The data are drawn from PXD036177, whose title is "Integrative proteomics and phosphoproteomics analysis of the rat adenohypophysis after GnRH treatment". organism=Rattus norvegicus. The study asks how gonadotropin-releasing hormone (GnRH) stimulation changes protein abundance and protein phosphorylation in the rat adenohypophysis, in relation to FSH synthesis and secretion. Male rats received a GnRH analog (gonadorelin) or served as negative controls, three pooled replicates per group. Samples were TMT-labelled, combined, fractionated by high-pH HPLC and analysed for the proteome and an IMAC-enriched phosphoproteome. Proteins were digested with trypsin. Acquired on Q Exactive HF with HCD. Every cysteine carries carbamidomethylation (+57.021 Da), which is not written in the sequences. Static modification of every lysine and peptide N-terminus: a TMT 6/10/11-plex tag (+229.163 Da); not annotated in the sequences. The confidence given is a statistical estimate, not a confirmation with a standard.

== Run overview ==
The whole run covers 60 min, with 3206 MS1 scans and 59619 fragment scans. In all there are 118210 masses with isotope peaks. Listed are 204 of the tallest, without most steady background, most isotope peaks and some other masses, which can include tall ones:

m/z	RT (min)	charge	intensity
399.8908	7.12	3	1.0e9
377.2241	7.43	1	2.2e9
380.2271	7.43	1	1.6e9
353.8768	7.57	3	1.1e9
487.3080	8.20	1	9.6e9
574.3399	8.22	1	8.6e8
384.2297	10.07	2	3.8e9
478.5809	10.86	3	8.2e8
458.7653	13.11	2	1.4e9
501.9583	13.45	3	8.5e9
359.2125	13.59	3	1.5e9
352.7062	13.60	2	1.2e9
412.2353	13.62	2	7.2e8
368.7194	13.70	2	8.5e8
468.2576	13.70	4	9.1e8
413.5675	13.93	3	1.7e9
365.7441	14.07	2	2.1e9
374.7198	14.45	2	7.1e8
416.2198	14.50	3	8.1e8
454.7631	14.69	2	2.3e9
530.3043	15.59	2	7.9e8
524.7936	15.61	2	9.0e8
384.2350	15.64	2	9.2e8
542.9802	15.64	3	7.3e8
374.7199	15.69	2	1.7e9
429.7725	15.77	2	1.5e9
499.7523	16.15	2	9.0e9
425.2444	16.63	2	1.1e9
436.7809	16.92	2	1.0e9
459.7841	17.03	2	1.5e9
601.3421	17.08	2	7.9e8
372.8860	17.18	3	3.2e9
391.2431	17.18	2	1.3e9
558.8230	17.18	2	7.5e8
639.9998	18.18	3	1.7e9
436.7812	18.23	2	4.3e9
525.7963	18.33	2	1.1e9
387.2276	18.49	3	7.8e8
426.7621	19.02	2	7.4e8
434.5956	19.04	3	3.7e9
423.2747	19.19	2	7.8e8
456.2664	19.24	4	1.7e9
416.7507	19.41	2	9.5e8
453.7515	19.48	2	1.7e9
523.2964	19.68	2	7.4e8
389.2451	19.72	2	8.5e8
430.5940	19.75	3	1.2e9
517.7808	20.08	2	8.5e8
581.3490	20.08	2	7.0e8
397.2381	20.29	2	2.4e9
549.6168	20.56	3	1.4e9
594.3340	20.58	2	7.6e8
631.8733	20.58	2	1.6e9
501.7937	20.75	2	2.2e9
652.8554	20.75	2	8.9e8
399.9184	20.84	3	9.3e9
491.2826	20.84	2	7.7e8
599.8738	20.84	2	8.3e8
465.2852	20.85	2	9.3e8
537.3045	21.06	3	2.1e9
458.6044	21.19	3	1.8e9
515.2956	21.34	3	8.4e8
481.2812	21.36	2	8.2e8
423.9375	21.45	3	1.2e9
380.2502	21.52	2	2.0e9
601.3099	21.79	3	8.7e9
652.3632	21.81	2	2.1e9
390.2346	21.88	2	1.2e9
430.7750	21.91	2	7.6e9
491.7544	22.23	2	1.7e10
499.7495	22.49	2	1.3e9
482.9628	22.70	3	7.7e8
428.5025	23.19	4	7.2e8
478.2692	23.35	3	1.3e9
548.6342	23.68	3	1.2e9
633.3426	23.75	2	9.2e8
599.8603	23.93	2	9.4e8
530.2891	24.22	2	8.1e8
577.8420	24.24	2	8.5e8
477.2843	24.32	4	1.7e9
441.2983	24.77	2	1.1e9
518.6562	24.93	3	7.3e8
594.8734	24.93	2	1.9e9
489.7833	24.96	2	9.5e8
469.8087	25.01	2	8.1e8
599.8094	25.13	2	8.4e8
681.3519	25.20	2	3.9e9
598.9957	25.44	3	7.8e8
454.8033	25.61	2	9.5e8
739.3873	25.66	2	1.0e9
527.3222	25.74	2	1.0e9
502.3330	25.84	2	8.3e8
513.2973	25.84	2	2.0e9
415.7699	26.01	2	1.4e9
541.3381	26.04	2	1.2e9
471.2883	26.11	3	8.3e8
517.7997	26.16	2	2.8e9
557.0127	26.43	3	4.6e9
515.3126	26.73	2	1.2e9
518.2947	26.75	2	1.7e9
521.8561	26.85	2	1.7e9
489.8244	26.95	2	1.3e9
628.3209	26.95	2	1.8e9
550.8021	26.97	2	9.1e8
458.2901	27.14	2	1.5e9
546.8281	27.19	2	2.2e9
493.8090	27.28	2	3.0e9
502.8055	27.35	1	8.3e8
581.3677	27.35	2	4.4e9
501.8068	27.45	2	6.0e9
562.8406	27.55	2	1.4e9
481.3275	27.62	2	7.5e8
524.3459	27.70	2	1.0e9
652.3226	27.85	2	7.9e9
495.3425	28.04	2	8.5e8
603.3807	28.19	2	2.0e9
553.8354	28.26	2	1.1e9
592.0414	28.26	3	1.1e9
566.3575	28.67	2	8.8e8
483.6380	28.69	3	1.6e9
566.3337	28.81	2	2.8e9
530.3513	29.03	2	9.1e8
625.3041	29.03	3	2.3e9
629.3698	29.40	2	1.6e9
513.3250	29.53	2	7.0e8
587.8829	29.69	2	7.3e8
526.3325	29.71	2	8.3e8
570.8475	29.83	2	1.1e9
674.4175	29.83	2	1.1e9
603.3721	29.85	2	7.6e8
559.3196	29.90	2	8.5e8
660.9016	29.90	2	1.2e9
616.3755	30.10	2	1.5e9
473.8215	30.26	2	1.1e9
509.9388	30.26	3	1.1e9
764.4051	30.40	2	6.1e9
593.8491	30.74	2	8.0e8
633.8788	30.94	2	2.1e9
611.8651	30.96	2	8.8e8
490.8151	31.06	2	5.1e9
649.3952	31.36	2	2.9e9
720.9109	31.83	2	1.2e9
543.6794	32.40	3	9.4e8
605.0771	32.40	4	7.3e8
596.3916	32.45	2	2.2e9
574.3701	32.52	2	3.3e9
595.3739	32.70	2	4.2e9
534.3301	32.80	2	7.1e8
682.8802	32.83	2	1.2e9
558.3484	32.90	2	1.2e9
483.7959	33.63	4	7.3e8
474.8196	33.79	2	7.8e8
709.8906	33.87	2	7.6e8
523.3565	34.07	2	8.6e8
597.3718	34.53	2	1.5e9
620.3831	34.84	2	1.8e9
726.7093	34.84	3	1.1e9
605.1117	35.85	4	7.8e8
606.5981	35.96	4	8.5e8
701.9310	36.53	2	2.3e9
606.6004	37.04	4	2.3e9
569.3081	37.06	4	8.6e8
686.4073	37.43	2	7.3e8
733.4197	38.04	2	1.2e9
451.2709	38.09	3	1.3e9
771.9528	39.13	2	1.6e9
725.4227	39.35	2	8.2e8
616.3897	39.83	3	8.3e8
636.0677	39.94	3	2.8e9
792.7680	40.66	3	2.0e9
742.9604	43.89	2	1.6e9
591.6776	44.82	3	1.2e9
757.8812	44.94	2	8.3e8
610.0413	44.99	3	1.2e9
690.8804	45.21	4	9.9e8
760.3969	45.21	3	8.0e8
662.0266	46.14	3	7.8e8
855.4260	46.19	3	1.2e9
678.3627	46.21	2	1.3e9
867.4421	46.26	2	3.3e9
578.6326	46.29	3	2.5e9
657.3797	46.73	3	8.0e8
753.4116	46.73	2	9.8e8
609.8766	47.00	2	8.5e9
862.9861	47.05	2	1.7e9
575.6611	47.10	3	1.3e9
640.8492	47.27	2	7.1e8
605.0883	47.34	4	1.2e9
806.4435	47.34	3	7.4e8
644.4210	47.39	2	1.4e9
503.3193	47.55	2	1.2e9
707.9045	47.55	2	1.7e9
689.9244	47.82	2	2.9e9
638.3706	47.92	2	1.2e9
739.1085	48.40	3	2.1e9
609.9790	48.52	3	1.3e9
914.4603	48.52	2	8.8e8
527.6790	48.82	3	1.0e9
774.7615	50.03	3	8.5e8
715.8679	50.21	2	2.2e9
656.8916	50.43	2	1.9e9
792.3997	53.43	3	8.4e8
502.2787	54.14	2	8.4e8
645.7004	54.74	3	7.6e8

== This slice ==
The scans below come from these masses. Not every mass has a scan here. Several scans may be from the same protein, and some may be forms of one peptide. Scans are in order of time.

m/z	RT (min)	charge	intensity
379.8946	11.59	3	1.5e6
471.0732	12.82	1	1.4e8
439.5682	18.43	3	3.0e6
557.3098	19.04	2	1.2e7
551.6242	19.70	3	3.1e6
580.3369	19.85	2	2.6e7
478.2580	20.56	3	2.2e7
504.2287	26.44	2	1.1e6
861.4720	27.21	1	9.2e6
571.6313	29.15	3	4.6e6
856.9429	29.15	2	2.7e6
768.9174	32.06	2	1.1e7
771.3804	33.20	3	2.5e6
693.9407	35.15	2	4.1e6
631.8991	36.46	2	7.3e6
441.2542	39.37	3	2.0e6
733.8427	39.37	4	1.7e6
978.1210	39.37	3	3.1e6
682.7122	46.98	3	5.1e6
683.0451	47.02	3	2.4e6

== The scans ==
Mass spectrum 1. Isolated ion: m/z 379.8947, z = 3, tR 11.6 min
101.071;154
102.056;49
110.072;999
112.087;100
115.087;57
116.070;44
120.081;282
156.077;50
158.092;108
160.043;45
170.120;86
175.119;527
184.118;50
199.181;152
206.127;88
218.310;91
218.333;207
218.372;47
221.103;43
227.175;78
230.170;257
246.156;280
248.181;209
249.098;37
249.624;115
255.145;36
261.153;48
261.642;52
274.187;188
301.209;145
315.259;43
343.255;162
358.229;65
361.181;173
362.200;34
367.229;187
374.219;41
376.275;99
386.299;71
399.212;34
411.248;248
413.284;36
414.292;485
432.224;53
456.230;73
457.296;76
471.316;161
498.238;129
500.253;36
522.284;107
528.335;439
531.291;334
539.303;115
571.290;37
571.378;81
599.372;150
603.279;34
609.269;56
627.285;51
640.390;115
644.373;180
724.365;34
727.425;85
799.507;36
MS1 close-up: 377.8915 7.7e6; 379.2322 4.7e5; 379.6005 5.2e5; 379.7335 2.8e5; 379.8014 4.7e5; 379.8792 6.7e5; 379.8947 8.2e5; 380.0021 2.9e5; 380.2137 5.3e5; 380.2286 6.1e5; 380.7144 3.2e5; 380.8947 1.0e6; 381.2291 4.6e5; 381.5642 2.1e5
Marked peaks: 175.119 y1 +R, 274.187 y2 +V, 411.248 y3 +H, 206.127 y3^2, 539.303 y4 +Q, 343.255 b1 +L, 414.292 b2 +A, 471.316 b3 +G, 528.335 b4 +G, 599.372 b5 +A, 727.425 b6 +Q, 158.092 y1-NH3, 522.284 y4-NH3, 261.642 y4-NH3^2, 315.259 a1, 386.299 a2, 571.378 a5, 374.219 prec-NH3^3, 101.071 Imm-Q, 110.072 Imm-H, 112.087 Imm-R-NH3, 230.170 cleaved tag
Best match: LAGGAQHVR - 0.99
Source protein: WW domain containing transcription regulator 1 (Wwtr1, Q4V7E6)

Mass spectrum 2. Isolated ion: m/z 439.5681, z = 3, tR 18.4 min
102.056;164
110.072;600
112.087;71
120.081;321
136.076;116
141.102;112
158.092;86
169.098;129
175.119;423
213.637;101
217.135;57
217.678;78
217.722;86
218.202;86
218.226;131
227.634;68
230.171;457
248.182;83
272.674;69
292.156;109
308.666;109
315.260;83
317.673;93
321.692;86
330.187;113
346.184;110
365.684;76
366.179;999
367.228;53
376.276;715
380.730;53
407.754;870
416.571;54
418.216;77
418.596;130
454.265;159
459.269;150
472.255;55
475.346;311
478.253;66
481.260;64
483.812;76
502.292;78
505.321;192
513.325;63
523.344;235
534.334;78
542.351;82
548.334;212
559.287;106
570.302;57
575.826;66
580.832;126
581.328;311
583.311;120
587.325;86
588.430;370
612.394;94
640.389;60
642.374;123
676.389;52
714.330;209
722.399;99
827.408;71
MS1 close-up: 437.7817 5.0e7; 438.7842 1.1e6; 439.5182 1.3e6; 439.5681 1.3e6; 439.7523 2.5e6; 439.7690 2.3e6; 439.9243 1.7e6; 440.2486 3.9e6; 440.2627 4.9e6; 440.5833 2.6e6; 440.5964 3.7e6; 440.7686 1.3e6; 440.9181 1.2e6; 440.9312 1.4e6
Marked peaks: 175.119 y1 +R, 346.184 y3 +GN, 459.269 y4 +L, 587.325 y5 +Q, 454.265 b2 +SH, 227.634 b2^2, 292.156 b3^2 +E, 158.092 y1-NH3, 570.302 y5-NH3, 102.056 Imm-E, 110.072 Imm-H, 112.087 Imm-R-NH3, 120.081 Imm-F, 230.171 cleaved tag
Best match: SHEFQLGNR - 0.99
Source protein: Kinase suppressor of ras 2 (Ksr2, M0RBD3)

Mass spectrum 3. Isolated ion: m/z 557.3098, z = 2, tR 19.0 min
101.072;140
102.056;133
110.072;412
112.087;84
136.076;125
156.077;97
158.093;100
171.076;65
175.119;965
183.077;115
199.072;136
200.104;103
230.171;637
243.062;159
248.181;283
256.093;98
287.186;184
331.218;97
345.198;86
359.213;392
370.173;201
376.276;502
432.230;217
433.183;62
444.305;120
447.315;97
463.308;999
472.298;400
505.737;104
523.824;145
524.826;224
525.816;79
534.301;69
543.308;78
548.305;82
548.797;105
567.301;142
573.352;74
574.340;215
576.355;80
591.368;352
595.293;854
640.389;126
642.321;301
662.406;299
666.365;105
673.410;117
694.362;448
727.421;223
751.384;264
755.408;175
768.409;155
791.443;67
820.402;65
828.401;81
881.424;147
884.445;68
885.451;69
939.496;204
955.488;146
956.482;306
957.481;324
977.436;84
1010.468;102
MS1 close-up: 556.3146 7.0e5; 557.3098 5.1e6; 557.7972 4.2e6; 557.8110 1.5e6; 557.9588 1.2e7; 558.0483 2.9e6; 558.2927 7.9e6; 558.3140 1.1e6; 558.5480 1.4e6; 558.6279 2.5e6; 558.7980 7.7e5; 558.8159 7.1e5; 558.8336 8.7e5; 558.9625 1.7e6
Marked peaks: 175.119 y1 +R, 642.321 y6, 755.408 y7 +I, 359.213 b1 +E, 472.298 b2 +I, 640.389 b4 +PA, 727.421 b5 +S, 939.496 b7 +PD, 158.093 y1-NH3, 370.173 y3-NH3, 331.218 a1, 444.305 a2, 548.305 prec-H2O^2, 548.797 prec-NH3^2, 102.056 Imm-E, 112.087 Imm-R-NH3, 230.171 cleaved tag
Best match: EIPASPDR - 0.95
Source protein: Tankyrase 1 binding protein 1 (Tnks1bp1, D3ZF26)

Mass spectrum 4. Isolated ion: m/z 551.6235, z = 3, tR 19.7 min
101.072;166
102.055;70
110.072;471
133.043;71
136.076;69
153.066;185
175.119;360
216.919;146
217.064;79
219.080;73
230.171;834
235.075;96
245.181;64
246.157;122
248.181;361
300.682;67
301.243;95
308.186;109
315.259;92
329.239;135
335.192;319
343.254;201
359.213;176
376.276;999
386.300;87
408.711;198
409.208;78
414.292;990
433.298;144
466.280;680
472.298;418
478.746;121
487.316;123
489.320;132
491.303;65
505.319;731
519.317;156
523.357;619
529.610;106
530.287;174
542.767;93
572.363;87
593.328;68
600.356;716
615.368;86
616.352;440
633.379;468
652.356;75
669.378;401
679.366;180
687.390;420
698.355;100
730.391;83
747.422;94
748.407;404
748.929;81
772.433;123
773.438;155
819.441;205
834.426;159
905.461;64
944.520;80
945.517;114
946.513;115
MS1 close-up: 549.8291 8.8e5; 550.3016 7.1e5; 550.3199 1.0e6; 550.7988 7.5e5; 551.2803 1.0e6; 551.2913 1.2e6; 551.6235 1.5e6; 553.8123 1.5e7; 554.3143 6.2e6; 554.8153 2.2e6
Marked peaks: 376.276 y1 +K, 505.319 y2 +E, 633.379 y3 +Q, 748.407 y4 +D, 819.441 y5 +A, 359.213 b1 +E, 472.298 b2 +L, 600.356 b3 +Q, 687.390 b4 +S, 834.426 b5 +M(+15.99), 905.461 b6 +A, 615.368 y3-H2O, 616.352 y3-NH3, 308.186 y3-H2O^2, 730.391 y4-H2O, 669.378 b4-H2O, 572.363 a3, 217.064 int. SM(+15.99)-H2O, 219.080 int. M(+15.99)A, 235.075 int. SM(+15.99), 101.072 Imm-Q, 102.055 Imm-E, 230.171 cleaved tag
Best match: ELQSM(+15.99)ADQEK - 0.99
Source protein: Pyrroline-5-carboxylate reductase 2 (Pycr2, Q6AY23)

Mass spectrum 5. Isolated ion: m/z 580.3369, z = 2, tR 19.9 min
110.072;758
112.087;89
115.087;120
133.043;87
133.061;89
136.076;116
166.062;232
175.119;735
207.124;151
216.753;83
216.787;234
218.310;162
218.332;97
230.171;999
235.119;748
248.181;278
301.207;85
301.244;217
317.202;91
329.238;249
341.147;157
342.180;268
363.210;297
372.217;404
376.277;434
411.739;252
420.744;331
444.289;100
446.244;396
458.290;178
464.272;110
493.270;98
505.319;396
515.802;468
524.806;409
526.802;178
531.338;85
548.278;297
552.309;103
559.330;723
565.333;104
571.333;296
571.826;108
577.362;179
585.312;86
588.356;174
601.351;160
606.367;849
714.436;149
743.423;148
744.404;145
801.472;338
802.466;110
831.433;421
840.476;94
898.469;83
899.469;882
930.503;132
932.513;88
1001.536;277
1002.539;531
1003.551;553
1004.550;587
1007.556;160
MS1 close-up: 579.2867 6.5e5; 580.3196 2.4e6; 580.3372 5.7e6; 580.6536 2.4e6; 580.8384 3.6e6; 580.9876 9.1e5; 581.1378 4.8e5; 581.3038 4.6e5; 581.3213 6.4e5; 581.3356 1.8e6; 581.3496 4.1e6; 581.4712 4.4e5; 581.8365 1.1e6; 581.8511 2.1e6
Marked peaks: 175.119 y1 +R, 446.244 y4 +SPS, 559.330 y5 +L, 744.404 y8 +GAG, 831.433 y9 +S, 329.238 b1 +V, 601.351 b5, 714.436 b6 +L, 801.472 b7 +S, 342.180 y3-NH3, 301.244 a1, 571.333 prec-H2O^2, 571.826 prec-NH3^2, 112.087 Imm-R-NH3, 230.171 cleaved tag
Best match: VSGAGLSPSR - 0.99
Source protein: Tankyrase 1 binding protein 1 (Tnks1bp1, D3ZF26)
Looks chimeric with: SELPQDPHTEK, charge 3, m/z 580.32; its peaks: 376.277 y1, 505.319 y2, 606.367 y3, 743.423 y4, 840.476 y5, 899.469 b6

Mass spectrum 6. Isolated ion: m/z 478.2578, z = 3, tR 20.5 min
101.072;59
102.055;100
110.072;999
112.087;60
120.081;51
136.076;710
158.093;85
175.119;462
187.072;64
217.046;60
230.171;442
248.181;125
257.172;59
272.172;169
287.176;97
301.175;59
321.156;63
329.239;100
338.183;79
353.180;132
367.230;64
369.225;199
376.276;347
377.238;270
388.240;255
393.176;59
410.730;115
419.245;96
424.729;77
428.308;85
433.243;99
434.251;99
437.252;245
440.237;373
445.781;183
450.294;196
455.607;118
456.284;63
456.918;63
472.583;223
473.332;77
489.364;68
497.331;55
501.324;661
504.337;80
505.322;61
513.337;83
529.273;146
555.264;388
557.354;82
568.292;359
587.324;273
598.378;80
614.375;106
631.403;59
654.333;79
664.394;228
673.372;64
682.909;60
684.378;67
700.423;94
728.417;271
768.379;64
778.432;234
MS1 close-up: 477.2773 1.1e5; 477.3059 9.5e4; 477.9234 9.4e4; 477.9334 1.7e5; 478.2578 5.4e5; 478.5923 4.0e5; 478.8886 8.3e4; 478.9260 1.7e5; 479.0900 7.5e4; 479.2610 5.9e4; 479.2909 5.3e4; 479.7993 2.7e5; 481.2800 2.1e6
Marked peaks: 175.119 y1 +R, 338.183 y2 +Y, 437.252 y3 +V, 568.292 y4 +M, 353.180 y5^2 +H, 329.239 b1 +V, 428.308 b2 +V, 557.354 b3 +E, 614.375 b4 +G, 728.417 b5 +N, 433.243 b6^2 +H, 158.093 y1-NH3, 321.156 y2-NH3, 419.245 y3-H2O, 424.729 b6-NH3^2, 700.423 a5, 472.583 prec-NH3^3, 102.055 Imm-E, 110.072 Imm-H, 112.087 Imm-R-NH3, 136.076 Imm-Y, 230.171 cleaved tag
Best match: VVEGNHMVYR - 0.99
Source protein: Cytohesin-2 (Cyth2, P63035)

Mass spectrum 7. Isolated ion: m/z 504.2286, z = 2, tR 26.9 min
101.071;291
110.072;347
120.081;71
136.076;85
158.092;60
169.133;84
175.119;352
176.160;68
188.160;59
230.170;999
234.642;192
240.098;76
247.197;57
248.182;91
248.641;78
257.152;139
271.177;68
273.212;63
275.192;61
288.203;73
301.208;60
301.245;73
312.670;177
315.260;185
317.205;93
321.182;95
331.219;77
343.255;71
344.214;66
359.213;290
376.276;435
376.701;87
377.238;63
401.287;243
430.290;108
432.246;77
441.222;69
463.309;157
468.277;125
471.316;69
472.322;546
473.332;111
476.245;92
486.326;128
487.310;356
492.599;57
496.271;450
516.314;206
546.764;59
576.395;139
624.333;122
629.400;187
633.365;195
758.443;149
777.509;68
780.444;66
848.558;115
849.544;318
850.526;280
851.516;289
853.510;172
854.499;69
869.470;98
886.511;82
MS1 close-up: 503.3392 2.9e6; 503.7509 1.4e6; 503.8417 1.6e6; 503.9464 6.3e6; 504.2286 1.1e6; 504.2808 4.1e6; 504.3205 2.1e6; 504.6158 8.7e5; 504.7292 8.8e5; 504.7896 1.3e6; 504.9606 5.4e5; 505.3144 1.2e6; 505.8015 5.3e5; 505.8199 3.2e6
Marked peaks: none made
Best match: not identified
A peptide near this m/z would explain some peaks: EHQQELDILR, charge 3, m/z 503.95; its peaks: 175.119 y1, 288.203 y2, 401.287 y3, 496.271 b2, 516.314 y4, 624.333 b3, 629.400 y5, 758.443 y6

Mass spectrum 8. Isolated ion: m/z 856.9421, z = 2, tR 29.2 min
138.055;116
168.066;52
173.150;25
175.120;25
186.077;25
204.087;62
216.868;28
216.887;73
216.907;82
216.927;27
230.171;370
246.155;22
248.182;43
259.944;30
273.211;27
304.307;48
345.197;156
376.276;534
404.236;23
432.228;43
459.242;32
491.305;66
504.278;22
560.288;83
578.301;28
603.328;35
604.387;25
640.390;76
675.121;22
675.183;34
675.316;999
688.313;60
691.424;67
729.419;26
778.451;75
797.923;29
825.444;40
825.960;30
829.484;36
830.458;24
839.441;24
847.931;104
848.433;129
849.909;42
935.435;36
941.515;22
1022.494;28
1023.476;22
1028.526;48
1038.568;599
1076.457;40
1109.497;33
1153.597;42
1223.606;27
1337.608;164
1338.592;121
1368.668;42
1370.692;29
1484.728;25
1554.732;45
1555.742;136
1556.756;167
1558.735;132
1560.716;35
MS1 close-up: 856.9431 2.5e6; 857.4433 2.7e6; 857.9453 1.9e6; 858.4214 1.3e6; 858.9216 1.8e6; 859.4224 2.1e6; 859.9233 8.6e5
Marked peaks: 376.276 y1 +K, 491.305 y2 +D, 604.387 y3 +L, 691.424 y4 +S, 778.451 y5 +S, 941.515 y6 +Y, 1038.568 y7 +P, 1153.597 y8 +D, 345.197 b1 +D, 432.228 b2 +S, 560.288 b3 +Q, 675.316 b4 +D, 935.435 b6 +PY, 1109.497 b8 +SS, 1337.608 b10 +LD, 404.236 a2, 847.931 prec-H2O^2, 848.433 prec-NH3^2, 230.171 cleaved tag
Best match: DSQDPYSSLDK - 0.99
Source protein: Tankyrase 1 binding protein 1 (Tnks1bp1, D3ZF26)

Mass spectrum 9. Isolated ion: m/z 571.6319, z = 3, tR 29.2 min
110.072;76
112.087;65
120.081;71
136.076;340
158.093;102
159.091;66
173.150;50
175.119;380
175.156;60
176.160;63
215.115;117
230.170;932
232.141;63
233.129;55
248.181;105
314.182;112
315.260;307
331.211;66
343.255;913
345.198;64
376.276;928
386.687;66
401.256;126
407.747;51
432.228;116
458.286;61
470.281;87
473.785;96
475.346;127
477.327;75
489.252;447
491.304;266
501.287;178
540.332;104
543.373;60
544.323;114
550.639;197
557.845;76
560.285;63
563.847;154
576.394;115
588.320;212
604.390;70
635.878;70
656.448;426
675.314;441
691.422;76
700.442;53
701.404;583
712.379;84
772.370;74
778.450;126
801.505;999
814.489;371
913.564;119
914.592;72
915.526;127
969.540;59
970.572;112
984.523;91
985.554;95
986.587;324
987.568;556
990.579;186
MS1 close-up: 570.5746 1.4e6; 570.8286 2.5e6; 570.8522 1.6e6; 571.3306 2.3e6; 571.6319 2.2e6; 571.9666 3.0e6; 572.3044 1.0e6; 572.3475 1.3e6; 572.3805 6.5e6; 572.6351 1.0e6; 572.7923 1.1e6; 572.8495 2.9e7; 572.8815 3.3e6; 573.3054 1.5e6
Same neutral mass as scan 8, in a different charge state and at about the same time. Recurring here: that scan's b2, b3, b4, y1, y2, y3, y4 and y5.
Marked peaks: 376.276 y1 +K, 491.304 y2 +D, 604.390 y3 +L, 691.422 y4 +S, 778.450 y5 +S, 345.198 b1 +D, 432.228 b2 +S, 560.285 b3 +Q, 675.314 b4 +D, 772.370 b5 +P, 136.076 Imm-Y, 230.170 cleaved tag
Best match: DSQDPYSSLDK - 0.99
Source protein: Tankyrase 1 binding protein 1 (Tnks1bp1, D3ZF26)

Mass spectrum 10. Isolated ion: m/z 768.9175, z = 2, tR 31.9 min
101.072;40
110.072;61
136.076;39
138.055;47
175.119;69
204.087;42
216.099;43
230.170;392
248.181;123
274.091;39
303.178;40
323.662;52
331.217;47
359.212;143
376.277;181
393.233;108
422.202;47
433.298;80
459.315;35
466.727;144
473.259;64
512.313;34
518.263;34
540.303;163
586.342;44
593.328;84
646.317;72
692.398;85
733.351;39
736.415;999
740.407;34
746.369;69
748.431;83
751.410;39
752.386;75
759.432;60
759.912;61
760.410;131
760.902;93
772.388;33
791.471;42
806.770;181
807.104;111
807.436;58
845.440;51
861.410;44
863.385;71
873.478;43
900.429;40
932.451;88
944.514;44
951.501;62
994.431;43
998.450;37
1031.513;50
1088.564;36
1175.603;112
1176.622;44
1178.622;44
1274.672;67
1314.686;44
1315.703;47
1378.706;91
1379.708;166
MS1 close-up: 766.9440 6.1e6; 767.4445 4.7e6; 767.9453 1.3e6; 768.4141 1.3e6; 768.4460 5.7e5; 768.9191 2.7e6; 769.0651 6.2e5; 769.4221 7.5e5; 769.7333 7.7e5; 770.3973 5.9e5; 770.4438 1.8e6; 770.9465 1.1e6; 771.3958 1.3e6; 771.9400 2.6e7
Marked peaks: 376.277 y1 +K, 433.298 y2 +G, 593.328 y3 +C, 692.398 y4 +V, 791.471 y5 +V, 951.501 y6 +C, 1178.622 y8 +NL, 359.212 b1 +E, 473.259 b2 +N, 586.342 b3 +L, 746.369 b4 +C, 845.440 b5 +V, 944.514 b6 +V, 331.217 a1, 759.912 prec-H2O^2, 760.410 prec-NH3^2, 230.170 cleaved tag
Best match: ENLCVVCGK - 0.99
Source protein: Exonuclease 3'-5' domain-containing protein 2 (Exd2, B2GUW4)

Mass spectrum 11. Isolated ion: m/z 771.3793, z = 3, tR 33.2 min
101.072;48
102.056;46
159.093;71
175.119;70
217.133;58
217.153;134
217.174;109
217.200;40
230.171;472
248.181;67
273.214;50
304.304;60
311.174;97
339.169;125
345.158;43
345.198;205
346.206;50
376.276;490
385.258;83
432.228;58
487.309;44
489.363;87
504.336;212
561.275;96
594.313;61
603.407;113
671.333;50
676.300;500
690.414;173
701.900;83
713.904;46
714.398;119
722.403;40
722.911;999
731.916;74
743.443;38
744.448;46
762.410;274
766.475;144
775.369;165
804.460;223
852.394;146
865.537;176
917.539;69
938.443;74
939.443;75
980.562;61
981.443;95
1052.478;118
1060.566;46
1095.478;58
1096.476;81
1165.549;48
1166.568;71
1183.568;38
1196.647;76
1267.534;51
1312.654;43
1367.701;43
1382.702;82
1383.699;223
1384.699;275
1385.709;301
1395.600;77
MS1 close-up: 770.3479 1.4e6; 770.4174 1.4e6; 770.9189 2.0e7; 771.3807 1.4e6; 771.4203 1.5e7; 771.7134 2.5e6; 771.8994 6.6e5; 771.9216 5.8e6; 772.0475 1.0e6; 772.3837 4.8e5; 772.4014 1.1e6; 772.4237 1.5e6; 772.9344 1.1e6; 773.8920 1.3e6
Marked peaks: 376.276 y1 +K, 504.336 y2 +Q, 690.414 y3 +W, 804.460 y4 +N, 917.539 y5 +I, 594.313 b3 +NSY, 852.394 b5 +EE, 981.443 b6 +E, 1095.478 b7 +N, 1267.534 b9 +N(+0.98)G, 1395.600 b10 +Q, 487.309 y2-NH3, 101.072 Imm-Q, 102.056 Imm-E, 159.093 Imm-W, 230.171 cleaved tag
Best match: NSYEEENN(+0.98)GQINWQK - 0.80; or NSYEEEN(+0.98)NGQINWQK - 0.15
Same sequence; the site is what is uncertain.
Source protein: Exonuclease 3'-5' domain-containing protein 2 (Exd2, B2GUW4)

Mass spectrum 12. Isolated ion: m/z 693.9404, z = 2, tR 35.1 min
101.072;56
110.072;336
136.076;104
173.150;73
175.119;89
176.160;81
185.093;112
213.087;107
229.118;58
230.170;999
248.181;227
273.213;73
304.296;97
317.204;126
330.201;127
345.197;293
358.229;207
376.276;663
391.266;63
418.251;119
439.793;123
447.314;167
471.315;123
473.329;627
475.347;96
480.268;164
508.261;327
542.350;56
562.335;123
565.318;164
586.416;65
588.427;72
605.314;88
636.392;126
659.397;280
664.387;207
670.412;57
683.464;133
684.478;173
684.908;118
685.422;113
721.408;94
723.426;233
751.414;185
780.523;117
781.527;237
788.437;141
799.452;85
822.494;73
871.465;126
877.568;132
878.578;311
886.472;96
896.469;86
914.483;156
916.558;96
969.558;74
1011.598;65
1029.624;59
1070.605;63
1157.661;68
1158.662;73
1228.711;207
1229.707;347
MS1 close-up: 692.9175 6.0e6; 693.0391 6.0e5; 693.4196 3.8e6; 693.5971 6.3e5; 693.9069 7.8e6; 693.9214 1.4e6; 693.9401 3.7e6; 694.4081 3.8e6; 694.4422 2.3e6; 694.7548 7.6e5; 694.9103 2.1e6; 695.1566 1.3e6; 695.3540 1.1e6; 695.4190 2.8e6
Marked peaks: 376.276 y1 +K, 475.347 y2 +V, 588.427 y3 +I, 916.558 y6 +AQE, 358.229 b1 +Q, 471.315 b2 +I, 542.350 b3 +A, 670.412 b4 +Q, 799.452 b5 +E, 1011.598 b7 +IV, 685.422 prec-NH3^2, 101.072 Imm-Q, 230.170 cleaved tag
Best match: QIAQEIVK - 0.99
Source protein: Kinase suppressor of ras 2 (Ksr2, M0RBD3)
Looks chimeric with: STFVSYPK, charge 2, m/z 693.91; its peaks: 418.251 b2, 473.329 y2, 565.318 b3, 636.392 y3, 664.387 b4, 723.426 y4, 822.494 y5, 914.483 b6, 969.558 y6, 1070.605 y7

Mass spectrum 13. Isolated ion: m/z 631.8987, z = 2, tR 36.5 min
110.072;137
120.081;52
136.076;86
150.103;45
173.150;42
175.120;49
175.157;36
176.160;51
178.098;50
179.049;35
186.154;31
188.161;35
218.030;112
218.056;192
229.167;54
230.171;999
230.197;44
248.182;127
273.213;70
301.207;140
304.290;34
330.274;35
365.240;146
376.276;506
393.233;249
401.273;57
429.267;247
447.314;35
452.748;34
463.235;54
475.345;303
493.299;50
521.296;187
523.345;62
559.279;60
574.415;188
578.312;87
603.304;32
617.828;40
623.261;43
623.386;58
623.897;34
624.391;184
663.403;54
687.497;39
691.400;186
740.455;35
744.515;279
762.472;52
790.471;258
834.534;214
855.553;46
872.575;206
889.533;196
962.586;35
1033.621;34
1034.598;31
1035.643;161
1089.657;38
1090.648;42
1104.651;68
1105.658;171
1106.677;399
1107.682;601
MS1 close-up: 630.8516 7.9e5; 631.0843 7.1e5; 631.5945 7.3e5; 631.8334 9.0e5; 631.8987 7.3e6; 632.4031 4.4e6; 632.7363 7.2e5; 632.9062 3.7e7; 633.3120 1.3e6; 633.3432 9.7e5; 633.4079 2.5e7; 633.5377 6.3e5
Marked peaks: 376.276 y1 +K, 523.345 y2 +F, 624.391 y3 +T, 834.534 y5 +PL, 962.586 y6 +Q, 301.207 b1 +A, 429.267 b2 +Q, 740.455 b5 +PLT, 273.213 a1, 401.273 a2, 623.386 prec-NH3^2, 120.081 Imm-F, 230.171 cleaved tag
Best match: AQPLTFK - 0.95
Source protein: RNA uridylyltransferase (Tut7, A0A8I6GE00)

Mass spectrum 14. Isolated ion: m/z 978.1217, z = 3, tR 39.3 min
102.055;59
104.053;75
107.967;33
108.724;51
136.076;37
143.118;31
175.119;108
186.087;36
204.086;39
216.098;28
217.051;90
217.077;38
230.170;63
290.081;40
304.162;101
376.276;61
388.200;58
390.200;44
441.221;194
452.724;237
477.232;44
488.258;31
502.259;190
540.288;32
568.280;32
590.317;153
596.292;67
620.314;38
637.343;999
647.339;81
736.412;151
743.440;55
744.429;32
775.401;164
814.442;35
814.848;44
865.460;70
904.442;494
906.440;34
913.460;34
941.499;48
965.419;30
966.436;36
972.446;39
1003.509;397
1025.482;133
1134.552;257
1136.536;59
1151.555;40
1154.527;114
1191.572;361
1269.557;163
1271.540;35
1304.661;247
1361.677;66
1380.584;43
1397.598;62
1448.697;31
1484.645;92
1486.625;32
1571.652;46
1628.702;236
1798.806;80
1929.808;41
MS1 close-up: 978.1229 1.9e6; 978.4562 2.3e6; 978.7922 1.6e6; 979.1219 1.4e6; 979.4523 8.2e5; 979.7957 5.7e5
Marked peaks: 175.119 y1 +R, 304.162 y2 +E, 441.221 y3 +H, 540.288 y4 +V, 637.343 y5 +P, 736.412 y6 +V, 865.460 y7 +E, 1025.482 y8 +C, 1154.527 y9 +E, 1269.557 y10 +D, 1397.598 y11 +Q, 1484.645 y12 +S, 1628.702 y14 +GS, 814.848 y14^2, 1798.806 y16 +GI, 965.419 y17^2 +M, 390.200 b1 +C, 477.232 b2 +S, 590.317 b3 +L, 647.339 b4 +G, 775.401 b5 +Q, 904.442 b6 +E, 1003.509 b7 +V, 1134.552 b8 +M, 1191.572 b9 +G, 1304.661 b10 +I, 1361.677 b11 +G, 1448.697 b12 +S, 620.314 y5-NH3, 1380.584 y11-NH3, 972.446 prec-NH3^3, 186.087 int. GQ, 216.098 int. SQ, 290.081 int. EC, 102.055 Imm-E, 104.053 Imm-M, 230.170 cleaved tag
Best match: CSLGQEVMGIGSSQDECEVPVHER - 0.99
Source protein: Tankyrase 1 binding protein 1 (Tnks1bp1, D3ZF26)

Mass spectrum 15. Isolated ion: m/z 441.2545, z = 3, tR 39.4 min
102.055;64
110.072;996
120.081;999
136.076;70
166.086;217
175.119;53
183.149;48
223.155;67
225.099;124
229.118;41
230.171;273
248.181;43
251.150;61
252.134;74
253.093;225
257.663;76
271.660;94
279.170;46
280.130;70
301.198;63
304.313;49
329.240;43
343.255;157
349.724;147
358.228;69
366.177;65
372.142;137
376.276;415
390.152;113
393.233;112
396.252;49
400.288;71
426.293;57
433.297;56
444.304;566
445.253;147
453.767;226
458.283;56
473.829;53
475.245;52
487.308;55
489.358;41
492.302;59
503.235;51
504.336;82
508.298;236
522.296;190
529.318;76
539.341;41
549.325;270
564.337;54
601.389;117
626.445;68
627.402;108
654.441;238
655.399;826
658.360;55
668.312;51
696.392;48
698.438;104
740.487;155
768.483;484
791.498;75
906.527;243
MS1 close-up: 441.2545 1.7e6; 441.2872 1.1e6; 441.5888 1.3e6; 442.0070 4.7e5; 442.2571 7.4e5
Marked peaks: 166.086 y1 +F, 279.170 y2 +I, 668.312 y5 +HDH, 343.255 b1 +L, 444.304 b2 +T, 654.441 b4 +PI, 791.498 b5 +H, 396.252 b5^2, 906.527 b6 +D, 453.767 b6^2, 522.296 b7^2 +H, 426.293 b2-H2O, 626.445 a4, 223.155 int. IH-CO, 225.099 int. HD-CO, 251.150 int. IH, 253.093 int. HD, 366.177 int. IHD, 390.152 int. HDH, 503.235 int. IHDH, 110.072 Imm-H, 120.081 Imm-F, 230.171 cleaved tag
Best match: LTPIHDHIF - 0.99
Source protein: Proteasome subunit beta type-6 (Psmb6, P28073)

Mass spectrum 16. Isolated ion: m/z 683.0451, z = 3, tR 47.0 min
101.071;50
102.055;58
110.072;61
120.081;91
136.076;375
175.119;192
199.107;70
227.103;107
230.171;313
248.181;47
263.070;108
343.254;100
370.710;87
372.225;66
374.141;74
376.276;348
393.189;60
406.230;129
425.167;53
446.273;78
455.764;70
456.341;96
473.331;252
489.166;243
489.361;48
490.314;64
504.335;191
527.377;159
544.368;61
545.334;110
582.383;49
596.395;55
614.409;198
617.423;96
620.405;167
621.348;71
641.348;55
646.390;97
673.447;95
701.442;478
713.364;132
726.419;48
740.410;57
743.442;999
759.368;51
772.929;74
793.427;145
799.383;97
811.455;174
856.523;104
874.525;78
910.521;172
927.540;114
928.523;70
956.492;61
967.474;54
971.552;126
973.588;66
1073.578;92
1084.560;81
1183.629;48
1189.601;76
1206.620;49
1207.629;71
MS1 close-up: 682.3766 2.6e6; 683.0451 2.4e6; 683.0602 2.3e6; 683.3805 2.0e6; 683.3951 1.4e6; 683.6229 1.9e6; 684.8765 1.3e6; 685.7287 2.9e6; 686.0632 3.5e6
Marked peaks: 175.119 y1 +R, 446.273 y4 +SAL, 646.390 y6 +TV, 743.442 y7 +P, 372.225 y7^2, 856.523 y8 +L, 971.552 y9 +D, 343.254 b1 +I, 456.341 b2 +I, 527.377 b3 +A, 614.409 b4 +S, 701.442 b5 +S, 927.540 b7 +PE, 1189.601 b9 +M(+15.99)D, 726.419 y7-NH3, 1183.629 y11-CH4SO, 596.395 b4-H2O, 673.447 a5, 374.141 int. PEM(+15.99), 489.166 int. PEM(+15.99)D, 102.055 Imm-E, 230.171 cleaved tag
Best match: IIASSPEM(+15.99)DLPTVSALR isolated at M+2 - 0.98
Source protein: Pyrroline-5-carboxylate reductase 2 (Pycr2, Q6AY23)

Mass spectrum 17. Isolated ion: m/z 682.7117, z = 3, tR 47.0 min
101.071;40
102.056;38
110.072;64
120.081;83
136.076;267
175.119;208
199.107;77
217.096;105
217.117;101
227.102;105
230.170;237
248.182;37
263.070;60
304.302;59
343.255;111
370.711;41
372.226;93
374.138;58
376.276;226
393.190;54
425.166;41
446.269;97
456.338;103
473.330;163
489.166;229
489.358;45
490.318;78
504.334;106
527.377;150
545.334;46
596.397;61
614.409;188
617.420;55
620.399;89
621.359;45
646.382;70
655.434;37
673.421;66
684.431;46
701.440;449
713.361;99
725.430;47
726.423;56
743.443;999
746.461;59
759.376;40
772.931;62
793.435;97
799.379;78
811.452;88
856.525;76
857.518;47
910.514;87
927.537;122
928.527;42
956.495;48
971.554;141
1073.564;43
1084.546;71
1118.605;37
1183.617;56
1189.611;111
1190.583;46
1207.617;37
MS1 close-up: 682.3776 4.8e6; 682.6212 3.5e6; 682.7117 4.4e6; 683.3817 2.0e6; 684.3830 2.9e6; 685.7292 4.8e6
Marked peaks: 175.119 y1 +R, 446.269 y4 +SAL, 743.443 y7 +PTV, 372.226 y7^2, 856.525 y8 +L, 971.554 y9 +D, 343.255 b1 +I, 456.338 b2 +I, 527.377 b3 +A, 614.409 b4 +S, 701.440 b5 +S, 927.537 b7 +PE, 1189.611 b9 +M(+15.99)D, 725.430 y7-H2O, 726.423 y7-NH3, 596.397 b4-H2O, 199.107 int. PT, 227.102 int. PE, 263.070 int. M(+15.99)D, 374.138 int. PEM(+15.99), 489.166 int. PEM(+15.99)D, 102.056 Imm-E, 230.170 cleaved tag
Best match: IIASSPEM(+15.99)DLPTVSALR isolated at M+1 - 0.99
Source protein: Pyrroline-5-carboxylate reductase 2 (Pycr2, Q6AY23)

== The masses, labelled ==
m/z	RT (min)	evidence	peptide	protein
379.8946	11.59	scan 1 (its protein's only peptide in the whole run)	LAGGAQHVR	Wwtr1 (rests on one peptide)
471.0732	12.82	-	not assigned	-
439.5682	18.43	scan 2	SHEFQLGNR	Ksr2
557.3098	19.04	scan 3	EIPASPDR	Tnks1bp1
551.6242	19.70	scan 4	ELQSM(+15.99)ADQEK	Pycr2
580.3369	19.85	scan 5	VSGAGLSPSR	Tnks1bp1
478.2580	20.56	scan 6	VVEGNHMVYR	Cyth2
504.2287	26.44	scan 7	not assigned	-
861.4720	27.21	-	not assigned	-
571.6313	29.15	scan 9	DSQDPYSSLDK	Tnks1bp1
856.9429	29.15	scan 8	DSQDPYSSLDK	Tnks1bp1
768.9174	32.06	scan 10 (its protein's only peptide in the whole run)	ENLCVVCGK	Exd2 (rests on one peptide)
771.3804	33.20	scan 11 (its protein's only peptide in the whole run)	NSYEEENN(+0.98)GQINWQK (site uncertain)	Exd2 (rests on one peptide)
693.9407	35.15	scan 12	QIAQEIVK	Ksr2
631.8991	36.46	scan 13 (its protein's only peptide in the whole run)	AQPLTFK	Tut7 (rests on one peptide)
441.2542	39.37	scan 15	LTPIHDHIF	Psmb6
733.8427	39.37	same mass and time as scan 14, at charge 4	CSLGQEVMGIGSSQDECEVPVHER	Tnks1bp1
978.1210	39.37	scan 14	CSLGQEVMGIGSSQDECEVPVHER	Tnks1bp1
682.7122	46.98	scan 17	IIASSPEM(+15.99)DLPTVSALR isolated at M+1	Pycr2
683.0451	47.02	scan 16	IIASSPEM(+15.99)DLPTVSALR isolated at M+2	Pycr2

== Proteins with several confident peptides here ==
- Scans 2 and 12: 2 peptides of Kinase suppressor of ras 2 (Ksr2, M0RBD3). These scans cover residues 313-321 and 765-772 of its 950 residues.
- Scans 3, 5, 8, 9 and 14: 4 peptides of Tankyrase 1 binding protein 1 (Tnks1bp1, D3ZF26). These scans cover residues 169-176, 789-812, 840-850 and 1119-1128 of its 1705 residues.
- Scans 4, 16 and 17: 2 peptides of Pyrroline-5-carboxylate reductase 2 (Pycr2, Q6AY23). These scans cover residues 30-46 and 267-276 of its 320 residues.
- Scans 10 and 11: 2 peptides of Exonuclease 3'-5' domain-containing protein 2 (Exd2, B2GUW4). These scans cover residues 292-306 and 444-452 of its 648 residues.